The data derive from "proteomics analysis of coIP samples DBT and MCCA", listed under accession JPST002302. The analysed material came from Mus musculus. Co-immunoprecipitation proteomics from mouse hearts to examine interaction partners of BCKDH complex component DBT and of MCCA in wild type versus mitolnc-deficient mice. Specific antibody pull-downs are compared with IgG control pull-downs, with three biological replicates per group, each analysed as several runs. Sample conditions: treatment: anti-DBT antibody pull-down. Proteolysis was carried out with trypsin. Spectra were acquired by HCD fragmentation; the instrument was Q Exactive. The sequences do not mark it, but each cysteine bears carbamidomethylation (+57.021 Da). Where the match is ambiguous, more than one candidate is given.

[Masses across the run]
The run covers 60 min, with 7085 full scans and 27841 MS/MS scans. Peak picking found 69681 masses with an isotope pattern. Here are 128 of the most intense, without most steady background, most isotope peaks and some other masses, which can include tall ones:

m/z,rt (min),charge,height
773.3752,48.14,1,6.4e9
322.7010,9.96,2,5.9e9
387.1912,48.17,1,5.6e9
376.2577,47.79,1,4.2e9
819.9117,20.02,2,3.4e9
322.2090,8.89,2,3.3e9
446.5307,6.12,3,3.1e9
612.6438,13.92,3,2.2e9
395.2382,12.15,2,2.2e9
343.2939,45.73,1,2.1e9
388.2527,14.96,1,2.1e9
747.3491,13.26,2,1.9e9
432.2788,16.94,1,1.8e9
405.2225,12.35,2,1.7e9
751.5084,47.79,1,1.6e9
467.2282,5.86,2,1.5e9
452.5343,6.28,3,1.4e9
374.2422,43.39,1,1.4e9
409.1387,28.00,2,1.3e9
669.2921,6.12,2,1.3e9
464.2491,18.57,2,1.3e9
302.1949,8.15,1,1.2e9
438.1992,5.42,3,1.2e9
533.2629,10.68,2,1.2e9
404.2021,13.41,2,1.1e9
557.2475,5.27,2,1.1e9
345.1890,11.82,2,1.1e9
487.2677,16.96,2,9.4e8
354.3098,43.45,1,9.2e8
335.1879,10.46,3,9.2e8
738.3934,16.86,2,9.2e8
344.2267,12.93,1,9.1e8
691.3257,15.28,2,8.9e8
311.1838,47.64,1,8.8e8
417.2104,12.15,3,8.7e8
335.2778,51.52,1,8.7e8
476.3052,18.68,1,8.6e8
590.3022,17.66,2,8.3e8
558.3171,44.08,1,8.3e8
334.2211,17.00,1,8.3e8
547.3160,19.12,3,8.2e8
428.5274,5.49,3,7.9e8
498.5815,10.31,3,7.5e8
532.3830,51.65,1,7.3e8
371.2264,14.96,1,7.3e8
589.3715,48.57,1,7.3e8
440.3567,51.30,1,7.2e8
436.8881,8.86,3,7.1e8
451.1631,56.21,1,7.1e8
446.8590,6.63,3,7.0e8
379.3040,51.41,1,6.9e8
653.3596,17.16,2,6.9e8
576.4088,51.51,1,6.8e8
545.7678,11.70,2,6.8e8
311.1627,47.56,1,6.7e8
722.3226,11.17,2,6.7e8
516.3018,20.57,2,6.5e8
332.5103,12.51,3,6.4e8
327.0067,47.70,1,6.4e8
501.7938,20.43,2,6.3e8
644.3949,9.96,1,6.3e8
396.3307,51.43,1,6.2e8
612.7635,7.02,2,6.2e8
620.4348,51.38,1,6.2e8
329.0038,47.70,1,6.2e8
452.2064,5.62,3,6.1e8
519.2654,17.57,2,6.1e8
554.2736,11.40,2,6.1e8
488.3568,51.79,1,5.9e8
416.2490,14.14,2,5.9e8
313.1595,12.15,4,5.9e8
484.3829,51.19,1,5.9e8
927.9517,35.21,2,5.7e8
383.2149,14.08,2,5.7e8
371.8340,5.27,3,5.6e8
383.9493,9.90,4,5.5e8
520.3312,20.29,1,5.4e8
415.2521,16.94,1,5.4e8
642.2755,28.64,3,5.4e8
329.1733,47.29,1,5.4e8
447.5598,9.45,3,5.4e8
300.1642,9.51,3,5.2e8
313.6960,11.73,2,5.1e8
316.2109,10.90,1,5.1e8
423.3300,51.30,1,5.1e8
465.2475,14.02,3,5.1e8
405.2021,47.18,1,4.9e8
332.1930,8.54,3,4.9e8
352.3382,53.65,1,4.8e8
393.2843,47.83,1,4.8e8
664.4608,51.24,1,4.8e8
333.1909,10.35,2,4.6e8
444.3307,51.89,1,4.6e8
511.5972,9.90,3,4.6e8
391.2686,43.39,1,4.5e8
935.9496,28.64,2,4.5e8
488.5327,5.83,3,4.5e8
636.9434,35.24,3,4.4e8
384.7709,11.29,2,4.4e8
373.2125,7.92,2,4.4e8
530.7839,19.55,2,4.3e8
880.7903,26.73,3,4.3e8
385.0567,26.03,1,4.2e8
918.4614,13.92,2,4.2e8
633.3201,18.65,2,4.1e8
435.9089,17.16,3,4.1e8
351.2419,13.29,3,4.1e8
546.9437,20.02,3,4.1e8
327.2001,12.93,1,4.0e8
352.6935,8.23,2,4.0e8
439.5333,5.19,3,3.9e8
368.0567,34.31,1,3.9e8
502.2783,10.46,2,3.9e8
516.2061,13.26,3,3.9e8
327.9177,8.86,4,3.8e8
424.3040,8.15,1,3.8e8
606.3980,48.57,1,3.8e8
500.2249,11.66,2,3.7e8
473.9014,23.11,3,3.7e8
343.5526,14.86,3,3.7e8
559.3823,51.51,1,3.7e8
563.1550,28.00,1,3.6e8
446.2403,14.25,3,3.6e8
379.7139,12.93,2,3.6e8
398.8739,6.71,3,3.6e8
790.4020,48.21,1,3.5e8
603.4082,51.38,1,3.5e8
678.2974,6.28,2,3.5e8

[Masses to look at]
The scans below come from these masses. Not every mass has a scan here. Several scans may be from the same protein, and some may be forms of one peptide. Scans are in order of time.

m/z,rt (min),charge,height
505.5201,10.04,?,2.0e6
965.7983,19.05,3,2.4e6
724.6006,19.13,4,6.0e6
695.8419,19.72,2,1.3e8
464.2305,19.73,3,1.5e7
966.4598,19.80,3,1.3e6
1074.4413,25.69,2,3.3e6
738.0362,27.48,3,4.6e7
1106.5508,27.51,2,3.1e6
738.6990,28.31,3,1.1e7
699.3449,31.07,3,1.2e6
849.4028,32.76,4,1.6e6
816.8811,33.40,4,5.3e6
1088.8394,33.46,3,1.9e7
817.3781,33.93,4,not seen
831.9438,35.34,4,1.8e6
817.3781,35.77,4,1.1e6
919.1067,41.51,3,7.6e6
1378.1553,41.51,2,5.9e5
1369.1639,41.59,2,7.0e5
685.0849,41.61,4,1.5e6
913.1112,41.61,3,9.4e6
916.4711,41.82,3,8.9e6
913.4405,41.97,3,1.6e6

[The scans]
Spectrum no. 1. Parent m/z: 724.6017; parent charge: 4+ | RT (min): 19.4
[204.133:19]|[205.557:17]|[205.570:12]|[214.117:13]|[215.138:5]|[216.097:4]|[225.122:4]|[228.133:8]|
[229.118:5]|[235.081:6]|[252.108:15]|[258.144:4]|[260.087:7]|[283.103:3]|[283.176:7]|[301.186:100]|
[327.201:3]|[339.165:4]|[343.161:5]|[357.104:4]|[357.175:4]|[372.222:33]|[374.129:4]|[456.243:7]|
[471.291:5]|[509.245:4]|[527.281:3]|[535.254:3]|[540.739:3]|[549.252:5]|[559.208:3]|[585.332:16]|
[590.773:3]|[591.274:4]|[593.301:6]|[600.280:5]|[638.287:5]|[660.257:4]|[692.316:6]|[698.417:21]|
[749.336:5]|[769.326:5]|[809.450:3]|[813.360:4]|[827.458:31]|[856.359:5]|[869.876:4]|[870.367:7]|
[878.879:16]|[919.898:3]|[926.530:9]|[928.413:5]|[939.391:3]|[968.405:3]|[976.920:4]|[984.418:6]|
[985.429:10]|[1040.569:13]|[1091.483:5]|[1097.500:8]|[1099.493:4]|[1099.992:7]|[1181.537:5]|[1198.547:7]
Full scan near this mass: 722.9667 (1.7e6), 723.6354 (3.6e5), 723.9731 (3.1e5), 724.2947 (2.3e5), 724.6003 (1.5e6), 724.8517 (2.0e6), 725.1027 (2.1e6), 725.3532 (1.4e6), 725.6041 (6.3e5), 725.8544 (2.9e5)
Assigned peaks: y2+ (204.133); y3+ (301.186); y4+ (372.222); y5+ (471.291); y6+ (585.332); y7+ (698.417); y8+ (827.458); y9+ (926.530); y10+ (1040.569); b2+ (252.108); b4+ (509.245); b5+ (638.287); b6+ (769.326); b7+ (856.359); b8+ (984.418); b9+ (1097.500); b9++ (549.252); b10+ (1198.547); b12++ (692.316); b13++ (749.336); b16++ (878.879); b17++ (928.413); b18++ (985.429); b20++ (1099.493); y3-H2O+ (283.176); y8-H2O+ (809.450); b2-NH3+ (235.081); b9-NH3++ (540.739); b10-H2O++ (590.773); b16-H2O++ (869.876); b16-NH3++ (870.367); b17-NH3++ (919.898); b18-NH3++ (976.920); internal VN (214.117); internal LT (215.138); internal SQ (216.097); internal IN (228.133); internal VE (229.118); internal KE (258.144); internal SGD (260.087); internal INV (327.201); internal EIN-H2O (339.165); internal NVE (343.161); internal EIN (357.175); internal NSGD (374.129); internal NVEI (456.243); b10-H2O++ isotope (591.274); b20++ isotope (1099.992)
Rank 1: NHKEEMSQLTGQNSGDVNVEINVAPGK
Confidence: 99%
Source protein: Keratin, type I cytoskeletal 9 (KRT9, P35527, Homo sapiens) (or a close relative), a common contaminant

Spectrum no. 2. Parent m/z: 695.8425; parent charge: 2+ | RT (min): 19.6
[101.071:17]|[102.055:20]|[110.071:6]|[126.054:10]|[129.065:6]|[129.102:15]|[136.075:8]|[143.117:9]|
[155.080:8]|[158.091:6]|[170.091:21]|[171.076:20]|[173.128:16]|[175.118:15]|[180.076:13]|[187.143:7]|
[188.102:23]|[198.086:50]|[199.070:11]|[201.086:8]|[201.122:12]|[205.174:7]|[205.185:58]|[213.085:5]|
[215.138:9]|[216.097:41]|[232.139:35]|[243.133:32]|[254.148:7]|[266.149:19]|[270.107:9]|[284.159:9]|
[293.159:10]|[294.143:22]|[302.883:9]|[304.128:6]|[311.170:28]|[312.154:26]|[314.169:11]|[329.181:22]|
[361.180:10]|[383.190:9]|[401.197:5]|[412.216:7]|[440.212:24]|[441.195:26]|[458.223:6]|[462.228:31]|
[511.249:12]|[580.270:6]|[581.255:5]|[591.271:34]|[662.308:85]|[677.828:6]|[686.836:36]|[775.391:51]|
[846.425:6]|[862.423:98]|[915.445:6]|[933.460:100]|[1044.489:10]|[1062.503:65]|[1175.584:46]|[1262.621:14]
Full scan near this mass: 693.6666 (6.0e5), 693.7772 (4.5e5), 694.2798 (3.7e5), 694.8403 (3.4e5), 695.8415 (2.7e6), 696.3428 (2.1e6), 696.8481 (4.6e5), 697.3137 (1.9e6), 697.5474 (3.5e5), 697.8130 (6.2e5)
Assigned peaks: y1+ (175.118); y2+ (232.139); y3+ (361.180); y4+ (462.228); y5+ (591.271); y6+ (662.308); y7+ (775.391); y8+ (862.423); y9+ (933.460); y10+ (1062.503); y11+ (1175.584); y12+ (1262.621); b2+ (216.097); b3+ (329.181); b4+ (458.223); y1-NH3+ (158.091); y9-H2O+ (915.445); y10-H2O+ (1044.489); b2-H2O+ (198.086); b2-NH3+ (199.070); b3-H2O+ (311.170); b3-NH3+ (312.154); b4-H2O+ (440.212); b4-NH3+ (441.195); b5-H2O+ (511.249); a1+ (101.071); a2+ (188.102); precursor-H2O++ (686.836); internal SL-CO (173.128); internal EA (201.086); internal SL (201.122); internal LE-CO (215.138); internal LE (243.133); internal LEA (314.169); Imm-E (102.055)
Rank 1: QSLEASLAETEGR
Confidence: 99%
Source protein: Keratin, type I cytoskeletal 10 (KRT10, P13645, Homo sapiens) (or a close relative), a common contaminant

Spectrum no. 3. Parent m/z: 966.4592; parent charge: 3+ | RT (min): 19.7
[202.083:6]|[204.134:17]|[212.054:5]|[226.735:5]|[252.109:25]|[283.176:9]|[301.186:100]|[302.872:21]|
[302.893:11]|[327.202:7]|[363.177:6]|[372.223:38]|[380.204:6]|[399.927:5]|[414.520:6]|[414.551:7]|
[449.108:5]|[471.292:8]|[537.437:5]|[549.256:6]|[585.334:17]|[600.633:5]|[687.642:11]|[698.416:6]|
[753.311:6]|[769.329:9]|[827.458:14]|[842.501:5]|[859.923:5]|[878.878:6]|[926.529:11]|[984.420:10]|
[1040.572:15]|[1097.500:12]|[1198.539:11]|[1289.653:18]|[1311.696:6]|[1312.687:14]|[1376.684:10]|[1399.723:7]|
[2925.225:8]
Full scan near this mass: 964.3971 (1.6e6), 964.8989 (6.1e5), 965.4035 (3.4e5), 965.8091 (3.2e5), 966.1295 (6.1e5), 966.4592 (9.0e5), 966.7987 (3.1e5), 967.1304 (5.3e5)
Assigned peaks: y2+ (204.134); y3+ (301.186); y4+ (372.223); y5+ (471.292); y6+ (585.334); y7+ (698.416); y8+ (827.458); y9+ (926.529); y10+ (1040.572); y13+ (1311.696); b2+ (252.109); b3+ (380.204); b6+ (769.329); b8+ (984.420); b9+ (1097.500); b9++ (549.256); y3-H2O+ (283.176); b3-NH3+ (363.177); internal INV (327.202)
Rank 1: NHKEEMSQLTGQN(deam)SGDVNVEINVAPGK with an M+1 precursor
Confidence: 65%
Other candidates: NHKEEMSQLTGQ(deam)NSGDVNVEINVAPGK with an M+1 precursor (20%)
Source protein: Keratin, type I cytoskeletal 9 (KRT9, P35527, Homo sapiens) (or a close relative), a common contaminant

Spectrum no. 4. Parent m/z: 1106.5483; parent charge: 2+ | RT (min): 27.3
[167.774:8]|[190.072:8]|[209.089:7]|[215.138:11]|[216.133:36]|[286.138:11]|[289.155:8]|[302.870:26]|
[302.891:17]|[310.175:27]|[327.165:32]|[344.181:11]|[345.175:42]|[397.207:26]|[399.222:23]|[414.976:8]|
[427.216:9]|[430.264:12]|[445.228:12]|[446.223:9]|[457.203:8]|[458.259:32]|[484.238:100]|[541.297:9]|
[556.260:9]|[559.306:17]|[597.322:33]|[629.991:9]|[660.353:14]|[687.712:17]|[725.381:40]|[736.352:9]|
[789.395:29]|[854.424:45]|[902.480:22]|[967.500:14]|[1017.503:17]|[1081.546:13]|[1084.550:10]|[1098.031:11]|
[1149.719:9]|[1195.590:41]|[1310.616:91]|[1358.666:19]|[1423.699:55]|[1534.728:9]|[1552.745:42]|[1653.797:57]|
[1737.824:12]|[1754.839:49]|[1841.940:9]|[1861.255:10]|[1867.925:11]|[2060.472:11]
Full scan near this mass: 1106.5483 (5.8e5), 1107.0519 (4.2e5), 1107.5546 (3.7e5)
Assigned peaks: y2+ (310.175); y3+ (397.207); y4+ (484.238); y5+ (597.322); y6+ (725.381); y7+ (854.424); y8+ (967.500); y9+ (1081.546); y10+ (1195.590); y11+ (1310.616); y12+ (1423.699); y13+ (1552.745); y14+ (1653.797); y15+ (1754.839); y16+ (1867.925); b2+ (216.133); b3+ (345.175); b4+ (458.259); b5+ (559.306); b6+ (660.353); b7+ (789.395); b8+ (902.480); b9+ (1017.503); b12+ (1358.666); y13-H2O+ (1534.728); y15-NH3+ (1737.824); b3-H2O+ (327.165); b5-H2O+ (541.297); a4+ (430.264); precursor-NH3++ (1098.031); internal LT (215.138); internal ELT (344.181); internal ELTT (445.228); internal IDNN (457.203)
Rank 1: SKELTTEIDNNIEQISSYK
Confidence: 99%
Source protein: Keratin, type I cytoskeletal 10 (KRT10, P13645, Homo sapiens) (or a close relative), a common contaminant

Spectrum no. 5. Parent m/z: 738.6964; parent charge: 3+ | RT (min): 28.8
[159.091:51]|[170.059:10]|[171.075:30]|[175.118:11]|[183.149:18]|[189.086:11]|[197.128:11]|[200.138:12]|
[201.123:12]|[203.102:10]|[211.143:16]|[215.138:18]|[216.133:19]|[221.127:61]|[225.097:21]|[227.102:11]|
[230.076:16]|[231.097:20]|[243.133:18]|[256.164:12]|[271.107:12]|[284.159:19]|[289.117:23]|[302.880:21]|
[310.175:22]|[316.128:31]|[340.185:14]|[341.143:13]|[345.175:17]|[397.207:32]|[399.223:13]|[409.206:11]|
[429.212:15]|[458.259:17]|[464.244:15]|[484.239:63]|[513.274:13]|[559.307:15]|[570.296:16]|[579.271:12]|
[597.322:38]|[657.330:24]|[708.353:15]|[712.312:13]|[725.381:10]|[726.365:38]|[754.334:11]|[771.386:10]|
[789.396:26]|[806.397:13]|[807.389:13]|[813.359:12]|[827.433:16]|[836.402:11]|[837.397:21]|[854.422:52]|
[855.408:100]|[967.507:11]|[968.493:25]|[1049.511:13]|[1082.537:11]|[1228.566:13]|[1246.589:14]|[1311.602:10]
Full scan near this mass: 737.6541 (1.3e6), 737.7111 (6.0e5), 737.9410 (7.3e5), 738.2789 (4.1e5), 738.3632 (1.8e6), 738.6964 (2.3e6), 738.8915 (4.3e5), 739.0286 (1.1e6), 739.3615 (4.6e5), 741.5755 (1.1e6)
Assigned peaks: y2+ (310.175); y3+ (397.207); y4+ (484.239); y5+ (597.322); y6+ (725.381); y7+ (854.422); y8+ (967.507); y11+ (1311.602); b2+ (216.133); b3+ (345.175); b4+ (458.259); b5+ (559.307); b7+ (789.396); y6-NH3+ (708.353); y7-NH3+ (837.397); b7-H2O+ (771.386); b11-H2O+ (1228.566)
Rank 1: SKELTTEIDN(deam)NIEQISSYK with an M+1 precursor
Confidence: 80%
Other candidates: SKELTTEIDNNIEQ(deam)ISSYK with an M+1 precursor (5%)
Source protein: Keratin, type I cytoskeletal 10 (KRT10, P13645, Homo sapiens) (or a close relative), a common contaminant

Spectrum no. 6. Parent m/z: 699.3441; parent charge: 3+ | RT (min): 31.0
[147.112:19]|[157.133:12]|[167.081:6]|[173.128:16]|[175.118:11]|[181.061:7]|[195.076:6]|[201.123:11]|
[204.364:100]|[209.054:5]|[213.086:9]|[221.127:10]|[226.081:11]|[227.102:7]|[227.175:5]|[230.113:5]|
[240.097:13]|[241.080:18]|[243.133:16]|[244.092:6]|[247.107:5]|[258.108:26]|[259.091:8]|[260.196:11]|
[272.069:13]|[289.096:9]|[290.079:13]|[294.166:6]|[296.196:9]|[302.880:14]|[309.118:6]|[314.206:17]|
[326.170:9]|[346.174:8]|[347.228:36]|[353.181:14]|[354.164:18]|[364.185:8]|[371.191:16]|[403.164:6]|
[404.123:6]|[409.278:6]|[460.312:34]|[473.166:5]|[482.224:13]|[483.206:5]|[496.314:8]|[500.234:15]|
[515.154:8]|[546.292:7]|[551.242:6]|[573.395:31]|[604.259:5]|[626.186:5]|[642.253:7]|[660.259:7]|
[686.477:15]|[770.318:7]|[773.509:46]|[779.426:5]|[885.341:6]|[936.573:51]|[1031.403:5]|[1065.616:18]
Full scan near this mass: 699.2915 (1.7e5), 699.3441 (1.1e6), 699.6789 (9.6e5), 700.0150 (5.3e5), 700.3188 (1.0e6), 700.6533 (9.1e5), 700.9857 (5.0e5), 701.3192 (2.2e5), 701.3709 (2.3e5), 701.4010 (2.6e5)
Assigned peaks: y1+ (147.112); y2+ (260.196); y3+ (347.228); y4+ (460.312); y5+ (573.395); y6+ (686.477); y7+ (773.509); y8+ (936.573); y9+ (1065.616); b2+ (258.108); b3+ (371.191); b4+ (500.234); b5+ (660.259); b8+ (1031.403); b2-H2O+ (240.097); b2-NH3+ (241.080); b3-H2O+ (353.181); b3-NH3+ (354.164); b4-H2O+ (482.224); b4-NH3+ (483.206); b5-H2O+ (642.253); b6-H2O+ (770.318); b7-H2O+ (885.341); a2+ (230.113); internal SL-CO (173.128); internal SL (201.123); internal LL (227.175); internal EI (243.133); internal QN(deam) (244.092); internal EC-H2O (272.069); internal CQ (289.096); internal EC (290.079); internal SLL-H2O (296.196); internal SLL (314.206); internal YSL-H2O (346.174); internal YSL (364.185); internal IEC (403.164); internal CQN(deam) (404.123)
Rank 1: QEIECQN(deam)QEYSLLLSIK
Confidence: 45%
Other candidates: QEIECQNQ(deam)EYSLLLSIK (35%); QEIECQ(deam)NQEYSLLLSIK (15%)
Same sequence; the site is what is uncertain.
Source protein: Keratin, type I cytoskeletal 9 (KRT9, P35527, Homo sapiens) (or a close relative), a common contaminant

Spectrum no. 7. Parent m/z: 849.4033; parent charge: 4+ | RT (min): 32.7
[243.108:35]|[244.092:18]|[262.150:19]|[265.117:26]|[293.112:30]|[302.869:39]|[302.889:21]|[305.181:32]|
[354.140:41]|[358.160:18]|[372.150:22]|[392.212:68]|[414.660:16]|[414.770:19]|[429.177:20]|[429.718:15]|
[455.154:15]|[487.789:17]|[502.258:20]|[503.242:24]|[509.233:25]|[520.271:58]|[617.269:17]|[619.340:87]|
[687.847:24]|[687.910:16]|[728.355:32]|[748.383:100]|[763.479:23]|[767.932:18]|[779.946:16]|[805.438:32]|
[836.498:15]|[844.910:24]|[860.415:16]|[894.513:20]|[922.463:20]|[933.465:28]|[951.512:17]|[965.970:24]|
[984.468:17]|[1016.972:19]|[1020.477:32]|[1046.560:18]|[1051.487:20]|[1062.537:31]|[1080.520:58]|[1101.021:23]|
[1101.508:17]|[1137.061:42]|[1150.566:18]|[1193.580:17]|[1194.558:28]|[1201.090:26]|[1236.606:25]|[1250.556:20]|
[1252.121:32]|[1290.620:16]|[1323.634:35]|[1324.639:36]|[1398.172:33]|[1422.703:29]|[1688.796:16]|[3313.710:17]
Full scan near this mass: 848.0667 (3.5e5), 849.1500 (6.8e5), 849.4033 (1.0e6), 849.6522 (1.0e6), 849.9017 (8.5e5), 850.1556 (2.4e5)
Assigned peaks: y3+ (305.181); y4+ (392.212); y5+ (520.271); y6+ (619.340); y7+ (748.383); y9+ (933.465); y12+ (1194.558); y16+ (1688.796); y21++ (1137.061); b6+ (728.355); b8+ (1020.477); b10+ (1250.556); y5-H2O+ (502.258); y5-NH3+ (503.242); y8-H2O++ (429.718); y24-H2O++ (1324.639); b10-NH3++ (617.269); precursor-NH3++++ (844.910); internal NQ (243.108); internal EN (244.092); internal YE-CO (265.117); internal YE (293.112); internal ENQ-H2O (354.140); internal DIE (358.160); internal ENQ (372.150); internal IEHE (509.233)
Rank 1: KDIENQYETQ(deam)ITQIEHEVSSSGQEVQSSAK with an M+1 precursor
Confidence: 65%
Other candidates: KDIENQYETQ(deam)ITQ(deam)IEHEVSSSGQEVQSSAK (15%)
A deamidated peptide is hard to tell from a heavier isotope of the unmodified one.
Source protein: Keratin, type I cytoskeletal 9 (KRT9, P35527, Homo sapiens) (or a close relative), a common contaminant

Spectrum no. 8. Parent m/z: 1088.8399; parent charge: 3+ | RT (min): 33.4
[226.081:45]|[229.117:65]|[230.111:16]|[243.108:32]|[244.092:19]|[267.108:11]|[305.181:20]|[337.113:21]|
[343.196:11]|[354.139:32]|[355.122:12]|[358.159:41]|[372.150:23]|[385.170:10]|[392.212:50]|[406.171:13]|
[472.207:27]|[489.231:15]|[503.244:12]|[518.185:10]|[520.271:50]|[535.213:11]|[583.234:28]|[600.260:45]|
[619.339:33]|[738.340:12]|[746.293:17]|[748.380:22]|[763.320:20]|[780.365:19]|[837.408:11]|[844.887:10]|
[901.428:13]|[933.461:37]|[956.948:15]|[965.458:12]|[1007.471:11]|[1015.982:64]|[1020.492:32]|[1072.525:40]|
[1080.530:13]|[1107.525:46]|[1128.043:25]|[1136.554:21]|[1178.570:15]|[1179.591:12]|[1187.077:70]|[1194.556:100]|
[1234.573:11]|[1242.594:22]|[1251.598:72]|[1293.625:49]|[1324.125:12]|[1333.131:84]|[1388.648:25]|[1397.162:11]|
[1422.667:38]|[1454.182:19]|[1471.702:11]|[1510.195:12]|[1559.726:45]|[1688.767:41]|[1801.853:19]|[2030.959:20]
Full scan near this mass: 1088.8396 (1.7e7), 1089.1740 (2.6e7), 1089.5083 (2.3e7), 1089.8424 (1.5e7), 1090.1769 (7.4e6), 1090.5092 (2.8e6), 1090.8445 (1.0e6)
Assigned peaks: y3+ (305.181); y4+ (392.212); y5+ (520.271); y6+ (619.339); y7+ (748.380); y9+ (933.461); y10+ (1020.492); y11+ (1107.525); y12+ (1194.556); y13+ (1293.625); y14+ (1422.667); y15+ (1559.726); y15++ (780.365); y16+ (1688.767); y16++ (844.887); y17+ (1801.853); y17++ (901.428); y18++ (965.458); y19+ (2030.959); y19++ (1015.982); y20++ (1072.525); y21++ (1136.554); y22++ (1187.077); y23++ (1251.598); y24++ (1333.131); y25++ (1397.162); y26++ (1454.182); b2+ (229.117); b3+ (358.159); b4+ (472.207); b5+ (600.260); b6+ (763.320); y5-NH3+ (503.244); y18-NH3++ (956.948); y19-NH3++ (1007.471); y21-NH3++ (1128.043); y22-NH3++ (1178.570); y23-H2O++ (1242.594); y24-H2O++ (1324.125); y25-NH3++ (1388.648); y27-NH3++ (1510.195); b5-NH3+ (583.234); b6-NH3+ (746.293); internal EN-H2O (226.081); internal TQ (230.111); internal NQ (243.108); internal EN (244.092); internal EH (267.108); internal TQI (343.196); internal ENQ-H2O (354.139); internal ENQ (372.150); internal NQY (406.171); internal ENQY (535.213)
Rank 1: DIENQYETQITQIEHEVSSSGQEVQSSAK
Confidence: 99%
Source protein: Keratin, type I cytoskeletal 9 (KRT9, P35527, Homo sapiens) (or a close relative), a common contaminant

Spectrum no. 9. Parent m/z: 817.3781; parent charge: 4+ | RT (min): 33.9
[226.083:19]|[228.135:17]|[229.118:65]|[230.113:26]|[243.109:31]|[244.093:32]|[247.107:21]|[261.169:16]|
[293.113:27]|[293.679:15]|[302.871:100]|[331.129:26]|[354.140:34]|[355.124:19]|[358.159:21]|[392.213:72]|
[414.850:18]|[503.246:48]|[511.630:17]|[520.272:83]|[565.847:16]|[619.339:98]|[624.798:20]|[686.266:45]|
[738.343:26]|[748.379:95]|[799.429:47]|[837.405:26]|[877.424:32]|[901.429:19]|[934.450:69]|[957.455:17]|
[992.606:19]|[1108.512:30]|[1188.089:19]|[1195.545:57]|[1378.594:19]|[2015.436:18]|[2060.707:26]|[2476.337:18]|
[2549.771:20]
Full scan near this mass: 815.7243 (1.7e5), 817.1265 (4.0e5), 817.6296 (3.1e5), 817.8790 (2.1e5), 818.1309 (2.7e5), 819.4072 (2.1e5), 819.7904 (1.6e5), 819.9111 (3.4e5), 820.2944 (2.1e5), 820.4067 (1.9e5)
Assigned peaks: y4+ (392.213); y5+ (520.272); y6+ (619.339); y7+ (748.379); y8+ (877.424); y9+ (934.450); y11+ (1108.512); y12+ (1195.545); b2+ (229.118); b3+ (358.159); y5-NH3+ (503.246); internal EN-H2O (226.083); internal VQ (228.135); internal TQ (230.113); internal NQ (243.109); internal EN (244.093); internal YE (293.113)
Rank 1: DIENQYETQITQIEHEVSSSGQ(deam)EVQSSAK with an M+1 precursor
Confidence: 80%
Source protein: Keratin, type I cytoskeletal 9 (KRT9, P35527, Homo sapiens) (or a close relative), a common contaminant, if the peptide is right

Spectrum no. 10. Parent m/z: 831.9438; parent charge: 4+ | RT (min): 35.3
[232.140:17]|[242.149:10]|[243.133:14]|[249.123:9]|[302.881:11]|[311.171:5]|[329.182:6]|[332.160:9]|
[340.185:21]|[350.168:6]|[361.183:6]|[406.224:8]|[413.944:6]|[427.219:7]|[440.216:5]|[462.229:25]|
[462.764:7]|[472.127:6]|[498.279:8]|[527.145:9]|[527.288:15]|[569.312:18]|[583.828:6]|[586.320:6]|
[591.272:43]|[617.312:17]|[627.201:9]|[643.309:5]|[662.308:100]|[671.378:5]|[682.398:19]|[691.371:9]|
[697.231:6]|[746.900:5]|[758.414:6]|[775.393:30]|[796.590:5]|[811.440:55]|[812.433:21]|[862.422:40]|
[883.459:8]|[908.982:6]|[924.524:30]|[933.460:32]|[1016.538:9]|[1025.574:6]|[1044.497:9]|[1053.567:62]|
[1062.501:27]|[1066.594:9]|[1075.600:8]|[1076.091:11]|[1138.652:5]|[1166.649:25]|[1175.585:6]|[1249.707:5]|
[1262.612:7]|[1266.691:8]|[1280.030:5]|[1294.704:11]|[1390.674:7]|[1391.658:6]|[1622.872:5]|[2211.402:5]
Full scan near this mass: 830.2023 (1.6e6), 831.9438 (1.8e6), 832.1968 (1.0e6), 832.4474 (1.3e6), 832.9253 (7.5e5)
Relative to scan 2, this peptide measures about 1934.08 Da heavier. Shared peaks include scan 2's y5+, y6+, y7+, y8+, y9+, y10+, y11+ and y12+.
Assigned peaks: y2+ (232.140); y3+ (361.183); y4+ (462.229); y5+ (591.272); y6+ (662.308); y7+ (775.393); y8+ (862.422); y9+ (933.460); y10+ (1062.501); y11+ (1175.585); y12+ (1262.612); y13+ (1390.674); b4+ (498.279); b5+ (569.312); b6+ (682.398); b7+ (811.440); b7++ (406.224); b8+ (924.524); b8++ (462.764); b9+ (1053.567); b9++ (527.288); b10+ (1166.649); b10++ (583.828); b11+ (1294.704); b12++ (691.371); b14+ (1622.872); b19++ (1075.600); y10-H2O+ (1044.497); b19-H2O++ (1066.594); b23-H2O++ (1266.691); a9+ (1025.574); a10+ (1138.652); internal LQ (242.149); internal LE (243.133); internal LQS-H2O (311.171); internal LQS (329.182)
Rank 1: RNVQALEIELQSQLALKQSLEASLAETEGR
Confidence: 99%
Source protein: Keratin, type I cytoskeletal 10 (KRT10, P13645, Homo sapiens) (or a close relative), a common contaminant

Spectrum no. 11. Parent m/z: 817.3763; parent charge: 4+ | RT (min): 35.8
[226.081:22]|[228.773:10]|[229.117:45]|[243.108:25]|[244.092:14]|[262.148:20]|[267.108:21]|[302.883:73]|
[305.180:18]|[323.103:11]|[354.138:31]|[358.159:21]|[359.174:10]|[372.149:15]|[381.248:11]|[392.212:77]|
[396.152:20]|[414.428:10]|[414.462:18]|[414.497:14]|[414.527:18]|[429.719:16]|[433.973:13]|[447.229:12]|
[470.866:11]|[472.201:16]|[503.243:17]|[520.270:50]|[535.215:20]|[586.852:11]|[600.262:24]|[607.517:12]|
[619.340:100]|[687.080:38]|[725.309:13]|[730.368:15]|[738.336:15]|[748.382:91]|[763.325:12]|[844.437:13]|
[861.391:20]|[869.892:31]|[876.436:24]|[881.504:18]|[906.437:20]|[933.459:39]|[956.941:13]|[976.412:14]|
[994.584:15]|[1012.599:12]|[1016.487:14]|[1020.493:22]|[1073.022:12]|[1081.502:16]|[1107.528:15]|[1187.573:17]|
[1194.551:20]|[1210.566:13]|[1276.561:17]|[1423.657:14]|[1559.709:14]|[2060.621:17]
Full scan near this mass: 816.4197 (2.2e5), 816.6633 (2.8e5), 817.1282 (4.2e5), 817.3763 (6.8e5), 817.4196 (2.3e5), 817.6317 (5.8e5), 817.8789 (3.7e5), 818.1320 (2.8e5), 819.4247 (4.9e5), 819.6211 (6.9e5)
Assigned peaks: y3+ (305.180); y4+ (392.212); y5+ (520.270); y6+ (619.340); y7+ (748.382); y8+ (876.436); y9+ (933.459); y10+ (1020.493); y11+ (1107.528); y12+ (1194.551); y15+ (1559.709); y19++ (1016.487); y20++ (1073.022); y22++ (1187.573); b2+ (229.117); b3+ (358.159); b4+ (472.201); b5+ (600.262); b6+ (763.325); y5-NH3+ (503.243); y7-H2O+ (730.368); y8-H2O++ (429.719); y18-H2O++ (956.941); internal EN-H2O (226.081); internal NQ (243.108); internal EN (244.092); internal EH (267.108); internal ENQ-H2O (354.138); internal ENQ (372.149); internal EHE (396.152); internal ENQY (535.215)
Rank 1: DIENQYETQITQ(deam)IEHEVSSSGQEVQSSAK with an M+1 precursor
Confidence: 80%
Other candidates: DIENQYETQ(deam)ITQIEHEVSSSGQEVQSSAK with an M+1 precursor (10%)
Source protein: Keratin, type I cytoskeletal 9 (KRT9, P35527, Homo sapiens) (or a close relative), a common contaminant

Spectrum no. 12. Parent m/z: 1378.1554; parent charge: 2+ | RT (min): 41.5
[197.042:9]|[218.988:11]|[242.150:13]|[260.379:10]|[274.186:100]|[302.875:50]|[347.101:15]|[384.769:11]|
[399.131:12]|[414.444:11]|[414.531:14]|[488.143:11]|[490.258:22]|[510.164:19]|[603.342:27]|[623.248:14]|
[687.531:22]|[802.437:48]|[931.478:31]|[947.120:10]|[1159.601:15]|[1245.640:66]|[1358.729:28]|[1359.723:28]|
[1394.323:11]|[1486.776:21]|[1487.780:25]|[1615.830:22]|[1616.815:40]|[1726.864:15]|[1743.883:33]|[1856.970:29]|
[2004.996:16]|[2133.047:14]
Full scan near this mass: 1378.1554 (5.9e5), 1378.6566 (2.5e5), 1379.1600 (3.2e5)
Assigned peaks: y2+ (274.186); y4+ (490.258); y5+ (603.342); y7+ (802.437); y8+ (931.478); y11+ (1245.640); y12+ (1358.729); y13+ (1486.776); y14+ (1615.830); y15+ (1743.883); y16+ (1856.970); b4+ (510.164); b5+ (623.248); y15-NH3+ (1726.864); internal LQ (242.150); internal CGQ(deam) (347.101); y12+ isotope (1359.723); y13+ isotope (1487.780)
Rank 1: YCGQ(deam)LQM(ox)IQEQISNLEAQITDVR with an M+1 precursor
Confidence: 85%
Source protein: Keratin, type I cytoskeletal 9 (KRT9, P35527, Homo sapiens) (or a close relative), a common contaminant

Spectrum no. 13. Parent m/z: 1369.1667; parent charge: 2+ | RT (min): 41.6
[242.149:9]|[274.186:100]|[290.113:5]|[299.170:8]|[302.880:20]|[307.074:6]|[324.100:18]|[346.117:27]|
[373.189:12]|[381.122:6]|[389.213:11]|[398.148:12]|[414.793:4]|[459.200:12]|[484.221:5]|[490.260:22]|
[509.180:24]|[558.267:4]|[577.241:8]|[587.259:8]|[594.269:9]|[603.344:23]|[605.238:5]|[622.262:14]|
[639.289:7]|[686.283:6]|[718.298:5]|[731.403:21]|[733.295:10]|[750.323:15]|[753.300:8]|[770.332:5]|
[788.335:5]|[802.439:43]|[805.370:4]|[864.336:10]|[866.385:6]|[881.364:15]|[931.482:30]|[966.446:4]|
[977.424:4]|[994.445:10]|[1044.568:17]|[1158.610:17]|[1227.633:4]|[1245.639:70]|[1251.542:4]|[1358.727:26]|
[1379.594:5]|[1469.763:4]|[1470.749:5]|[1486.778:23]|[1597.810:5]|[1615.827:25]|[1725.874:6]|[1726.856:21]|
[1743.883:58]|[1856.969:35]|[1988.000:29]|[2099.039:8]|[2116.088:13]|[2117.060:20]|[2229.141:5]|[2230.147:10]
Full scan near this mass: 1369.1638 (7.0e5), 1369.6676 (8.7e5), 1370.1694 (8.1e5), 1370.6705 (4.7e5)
Assigned peaks: y2+ (274.186); y3+ (389.213); y4+ (490.260); y5+ (603.344); y6+ (731.403); y7+ (802.439); y8+ (931.482); y9+ (1044.568); y10+ (1158.610); y11+ (1245.639); y12+ (1358.727); y13+ (1486.778); y14+ (1615.827); y15+ (1743.883); y16+ (1856.969); y17+ (1988.000); y19+ (2229.141); b2+ (324.100); b3+ (381.122); b4+ (509.180); b5+ (622.262); b6+ (750.323); b7+ (881.364); b8+ (994.445); b10+ (1251.542); b11+ (1379.594); y11-H2O+ (1227.633); y13-NH3+ (1469.763); y14-H2O+ (1597.810); y15-H2O+ (1725.874); y15-NH3+ (1726.856); y18-NH3+ (2099.039); b5-NH3+ (605.238); b6-NH3+ (733.295); b7-NH3+ (864.336); b8-NH3+ (977.424); a5+ (594.269); a8+ (966.446); internal QL (242.149); internal GQL (299.170); internal CGQ (346.117); internal LQM (373.189); internal CGQL (459.200); y19+ isotope (2230.147)
Rank 1: YCGQLQMIQEQISNLEAQITDVR
Confidence: 99%
Source protein: Keratin, type I cytoskeletal 9 (KRT9, P35527, Homo sapiens) (or a close relative), a common contaminant

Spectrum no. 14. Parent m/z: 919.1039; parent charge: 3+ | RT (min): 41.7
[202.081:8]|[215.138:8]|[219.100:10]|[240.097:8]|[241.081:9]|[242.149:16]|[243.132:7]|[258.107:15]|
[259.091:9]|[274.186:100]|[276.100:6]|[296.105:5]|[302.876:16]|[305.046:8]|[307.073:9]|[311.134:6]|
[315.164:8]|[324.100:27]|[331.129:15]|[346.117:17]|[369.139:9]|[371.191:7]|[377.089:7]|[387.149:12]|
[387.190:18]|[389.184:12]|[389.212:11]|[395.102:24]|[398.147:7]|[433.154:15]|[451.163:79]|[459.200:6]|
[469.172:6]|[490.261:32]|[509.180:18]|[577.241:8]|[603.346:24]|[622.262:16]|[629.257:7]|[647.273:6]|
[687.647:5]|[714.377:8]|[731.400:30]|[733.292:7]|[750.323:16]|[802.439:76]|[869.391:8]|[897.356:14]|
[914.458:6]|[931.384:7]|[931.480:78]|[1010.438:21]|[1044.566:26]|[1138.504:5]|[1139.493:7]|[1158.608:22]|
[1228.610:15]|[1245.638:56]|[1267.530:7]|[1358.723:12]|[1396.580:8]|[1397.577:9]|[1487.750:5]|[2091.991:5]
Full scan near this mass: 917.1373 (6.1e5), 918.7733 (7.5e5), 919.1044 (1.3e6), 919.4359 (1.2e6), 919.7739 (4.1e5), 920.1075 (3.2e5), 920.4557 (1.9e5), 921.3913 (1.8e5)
Assigned peaks: y2+ (274.186); y3+ (389.212); y4+ (490.261); y5+ (603.346); y6+ (731.400); y7+ (802.439); y8+ (931.480); y9+ (1044.566); y10+ (1158.608); y11+ (1245.638); y12+ (1358.723); b2+ (324.100); b4+ (509.180); b5+ (622.262); b6+ (750.323); b7+ (897.356); b8+ (1010.438); b9+ (1138.504); b10+ (1267.530); b11+ (1396.580); y6-NH3+ (714.377); y8-NH3+ (914.458); y11-NH3+ (1228.610); b6-NH3+ (733.292); a2+ (296.105); internal SN (202.081); internal IT (215.138); internal QE-H2O (240.097); internal EQ(deam)-H2O (241.081); internal QL (242.149); internal Q(deam)I (243.132); internal QE (258.107); internal EQ(deam) (259.091); internal QM(ox) (276.100); internal ISN (315.164); internal CGQ (346.117); internal QEQ(deam)-H2O (369.139); internal IQE (371.191); internal QEQ(deam) (387.149); internal LQM(ox) (389.184); internal CGQL (459.200); b11+ isotope (1397.577)
Rank 1: YCGQLQM(ox)IQEQ(deam)ISNLEAQITDVR with an M+1 precursor
Confidence: 85%
Other candidates: YCGQLQM(ox)IQ(deam)EQISNLEAQITDVR with an M+1 precursor (5%)
Source protein: Keratin, type I cytoskeletal 9 (KRT9, P35527, Homo sapiens) (or a close relative), a common contaminant

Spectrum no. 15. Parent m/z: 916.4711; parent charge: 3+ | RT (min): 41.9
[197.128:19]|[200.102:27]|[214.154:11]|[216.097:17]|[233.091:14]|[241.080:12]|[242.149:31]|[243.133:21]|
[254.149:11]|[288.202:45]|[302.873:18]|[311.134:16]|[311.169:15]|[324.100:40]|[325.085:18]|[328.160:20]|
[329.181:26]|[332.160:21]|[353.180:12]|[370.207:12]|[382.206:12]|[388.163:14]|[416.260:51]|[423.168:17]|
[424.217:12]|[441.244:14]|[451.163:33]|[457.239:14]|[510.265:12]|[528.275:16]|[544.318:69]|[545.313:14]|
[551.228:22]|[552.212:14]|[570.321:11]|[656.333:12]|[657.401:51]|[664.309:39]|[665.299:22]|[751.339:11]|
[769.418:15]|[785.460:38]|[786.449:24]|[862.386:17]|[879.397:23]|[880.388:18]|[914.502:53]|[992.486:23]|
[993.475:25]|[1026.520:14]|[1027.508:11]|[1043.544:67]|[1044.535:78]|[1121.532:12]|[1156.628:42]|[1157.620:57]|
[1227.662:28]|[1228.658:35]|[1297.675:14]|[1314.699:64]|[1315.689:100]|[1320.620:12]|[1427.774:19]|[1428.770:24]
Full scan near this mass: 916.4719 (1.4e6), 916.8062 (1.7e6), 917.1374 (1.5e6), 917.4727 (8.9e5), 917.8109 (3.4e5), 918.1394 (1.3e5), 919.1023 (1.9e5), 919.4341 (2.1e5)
Assigned peaks: y2+ (288.202); y3+ (416.260); y4+ (544.318); y5+ (657.401); y6+ (785.460); y7+ (914.502); y8+ (1043.544); y9+ (1156.628); y10+ (1227.662); y11+ (1314.699); y12+ (1427.774); b2+ (324.100); b3+ (423.168); b4+ (551.228); b5+ (664.309); b6+ (751.339); b7+ (879.397); b8+ (992.486); b9+ (1121.532); b11+ (1320.620); y8-NH3+ (1026.520); y11-NH3+ (1297.675); y13-H2O++ (769.418); internal AQ (200.102); internal QL-CO (214.154); internal SQ (216.097); internal QL (242.149); internal IQ(deam) (243.133); internal QLS-H2O (311.169); internal QLS (329.181); internal QLQ (370.207); internal CVQ (388.163); internal QLSQ (457.239); y10+ isotope (1228.658); y12+ isotope (1428.770)
Rank 1: YCVQLSQIQ(deam)AQISALEEQLQQIR
Confidence: 60%
Other candidates: YCVQLSQ(deam)IQAQISALEEQLQQIR (25%); YCVQLSQIQAQ(deam)ISALEEQLQQIR (10%)
Same sequence; the site is what is uncertain.
Source protein: Keratin, type I cytoskeletal 10 (KRT10, P13645, Homo sapiens) (or a close relative), a common contaminant

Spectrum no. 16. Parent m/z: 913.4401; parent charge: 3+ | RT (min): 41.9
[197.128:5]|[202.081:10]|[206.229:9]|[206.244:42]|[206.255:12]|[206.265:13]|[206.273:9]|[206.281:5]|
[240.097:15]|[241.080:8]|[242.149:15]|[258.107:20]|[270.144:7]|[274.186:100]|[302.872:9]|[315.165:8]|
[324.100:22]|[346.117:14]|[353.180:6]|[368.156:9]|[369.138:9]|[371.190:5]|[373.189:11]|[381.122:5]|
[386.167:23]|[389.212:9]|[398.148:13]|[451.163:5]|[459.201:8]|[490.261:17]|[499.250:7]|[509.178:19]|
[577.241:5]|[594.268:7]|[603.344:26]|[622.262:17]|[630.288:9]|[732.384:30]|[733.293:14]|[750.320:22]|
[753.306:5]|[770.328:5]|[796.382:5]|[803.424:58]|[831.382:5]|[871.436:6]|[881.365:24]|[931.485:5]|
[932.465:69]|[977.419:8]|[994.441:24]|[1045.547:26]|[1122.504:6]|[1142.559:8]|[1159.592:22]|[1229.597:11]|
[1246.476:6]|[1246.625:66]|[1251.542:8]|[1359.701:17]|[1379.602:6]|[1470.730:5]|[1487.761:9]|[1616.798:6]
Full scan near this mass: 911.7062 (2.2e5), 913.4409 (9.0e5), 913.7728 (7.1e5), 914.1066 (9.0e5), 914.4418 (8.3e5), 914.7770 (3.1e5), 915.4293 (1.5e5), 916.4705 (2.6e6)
Relative to scan 13, the neutral mass is about 0.98 Da heavier. Shared peaks include that scan's b7+, b8+, b10+, b11+, y2+, y3+, y4+ and y5+. Shifted by that mass: that scan's y6+ to 732.384, y7+ to 803.424, y8+ to 932.465, y9+ to 1045.547, y10+ to 1159.592.
Assigned peaks: y2+ (274.186); y3+ (389.212); y4+ (490.261); y5+ (603.344); y6+ (732.384); y7+ (803.424); y8+ (932.465); y9+ (1045.547); y10+ (1159.592); y11+ (1246.625); y12+ (1359.701); y13+ (1487.761); y14+ (1616.798); b2+ (324.100); b3+ (381.122); b4+ (509.178); b5+ (622.262); b6+ (750.320); b7+ (881.365); b8+ (994.441); b9+ (1122.504); b10+ (1251.542); b11+ (1379.602); y10-NH3+ (1142.559); y11-NH3+ (1229.597); y13-NH3+ (1470.730); b6-NH3+ (733.293); b8-NH3+ (977.419); a5+ (594.268); internal SN (202.081); internal QE-H2O (240.097); internal QL (242.149); internal QE (258.107); internal ISN (315.165); internal CGQ (346.117); internal IQE-H2O (353.180); internal QEQ-H2O (368.156); internal IQE (371.190); internal LQM (373.189); internal QEQ (386.167); internal CGQL (459.201); internal IQEQ (499.250)
Rank 1: YCGQLQMIQEQISNLEAQ(deam)ITDVR
Confidence: 99%
Source protein: Keratin, type I cytoskeletal 9 (KRT9, P35527, Homo sapiens) (or a close relative), a common contaminant

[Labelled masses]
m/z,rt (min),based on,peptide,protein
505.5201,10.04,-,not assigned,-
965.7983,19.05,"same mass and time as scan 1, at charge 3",NHKEEMSQLTGQNSGDVNVEINVAPGK,"KRT9 of Homo sapiens (or a close relative), a contaminant"
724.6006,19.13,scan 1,NHKEEMSQLTGQNSGDVNVEINVAPGK,"KRT9 of Homo sapiens (or a close relative), a contaminant"
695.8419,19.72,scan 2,QSLEASLAETEGR,"KRT10 of Homo sapiens (or a close relative), a contaminant"
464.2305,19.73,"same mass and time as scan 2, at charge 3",QSLEASLAETEGR,"KRT10 of Homo sapiens (or a close relative), a contaminant"
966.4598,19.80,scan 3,NHKEEMSQLTGQN(deam)SGDVNVEINVAPGK with an M+1 precursor (uncertain),"KRT9 of Homo sapiens (or a close relative), a contaminant"
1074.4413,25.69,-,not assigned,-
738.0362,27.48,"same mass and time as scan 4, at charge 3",SKELTTEIDNNIEQISSYK,"KRT10 of Homo sapiens (or a close relative), a contaminant"
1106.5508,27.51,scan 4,SKELTTEIDNNIEQISSYK,"KRT10 of Homo sapiens (or a close relative), a contaminant"
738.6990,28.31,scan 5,SKELTTEIDN(deam)NIEQISSYK with an M+1 precursor (uncertain),"KRT10 of Homo sapiens (or a close relative), a contaminant"
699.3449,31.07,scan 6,QEIECQN(deam)QEYSLLLSIK (site uncertain),"KRT9 of Homo sapiens (or a close relative), a contaminant"
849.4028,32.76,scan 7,KDIENQYETQ(deam)ITQIEHEVSSSGQEVQSSAK with an M+1 precursor (uncertain),"KRT9 of Homo sapiens (or a close relative), a contaminant"
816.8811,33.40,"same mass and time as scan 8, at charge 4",DIENQYETQITQIEHEVSSSGQEVQSSAK,"KRT9 of Homo sapiens (or a close relative), a contaminant"
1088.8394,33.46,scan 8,DIENQYETQITQIEHEVSSSGQEVQSSAK,"KRT9 of Homo sapiens (or a close relative), a contaminant"
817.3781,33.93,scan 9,DIENQYETQITQIEHEVSSSGQ(deam)EVQSSAK with an M+1 precursor (uncertain),"KRT9 of Homo sapiens (or a close relative), a contaminant, if the peptide is right"
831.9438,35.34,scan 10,RNVQALEIELQSQLALKQSLEASLAETEGR,"KRT10 of Homo sapiens (or a close relative), a contaminant"
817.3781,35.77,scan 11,DIENQYETQITQ(deam)IEHEVSSSGQEVQSSAK with an M+1 precursor (uncertain),"KRT9 of Homo sapiens (or a close relative), a contaminant"
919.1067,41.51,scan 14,YCGQLQM(ox)IQEQ(deam)ISNLEAQITDVR with an M+1 precursor,"KRT9 of Homo sapiens (or a close relative), a contaminant"
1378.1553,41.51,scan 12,YCGQ(deam)LQM(ox)IQEQISNLEAQITDVR with an M+1 precursor,"KRT9 of Homo sapiens (or a close relative), a contaminant"
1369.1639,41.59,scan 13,YCGQLQMIQEQISNLEAQITDVR,"KRT9 of Homo sapiens (or a close relative), a contaminant"
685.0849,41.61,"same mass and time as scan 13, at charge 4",YCGQLQMIQEQISNLEAQITDVR,"KRT9 of Homo sapiens (or a close relative), a contaminant"
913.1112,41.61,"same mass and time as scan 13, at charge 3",YCGQLQMIQEQISNLEAQITDVR,"KRT9 of Homo sapiens (or a close relative), a contaminant"
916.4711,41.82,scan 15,YCVQLSQIQ(deam)AQISALEEQLQQIR (site uncertain),"KRT10 of Homo sapiens (or a close relative), a contaminant"
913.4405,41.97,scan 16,YCGQLQMIQEQISNLEAQ(deam)ITDVR,"KRT9 of Homo sapiens (or a close relative), a contaminant"

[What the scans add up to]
- Scans 1, 3, 6, 7, 8, 11, 12, 13, 14 and 16: 5 peptides of Keratin, type I cytoskeletal 9 (KRT9, P35527, Homo sapiens), a common contaminant. These scans cover residues 291-317, 339-368 and 405-444 of its 623 residues. Scan 9 may belong here too.
- Scans 2, 4, 5, 10 and 15: 4 peptides of Keratin, type I cytoskeletal 10 (KRT10, P13645, Homo sapiens), a common contaminant. These scans cover residues 344-362 and 370-422 of its 584 residues.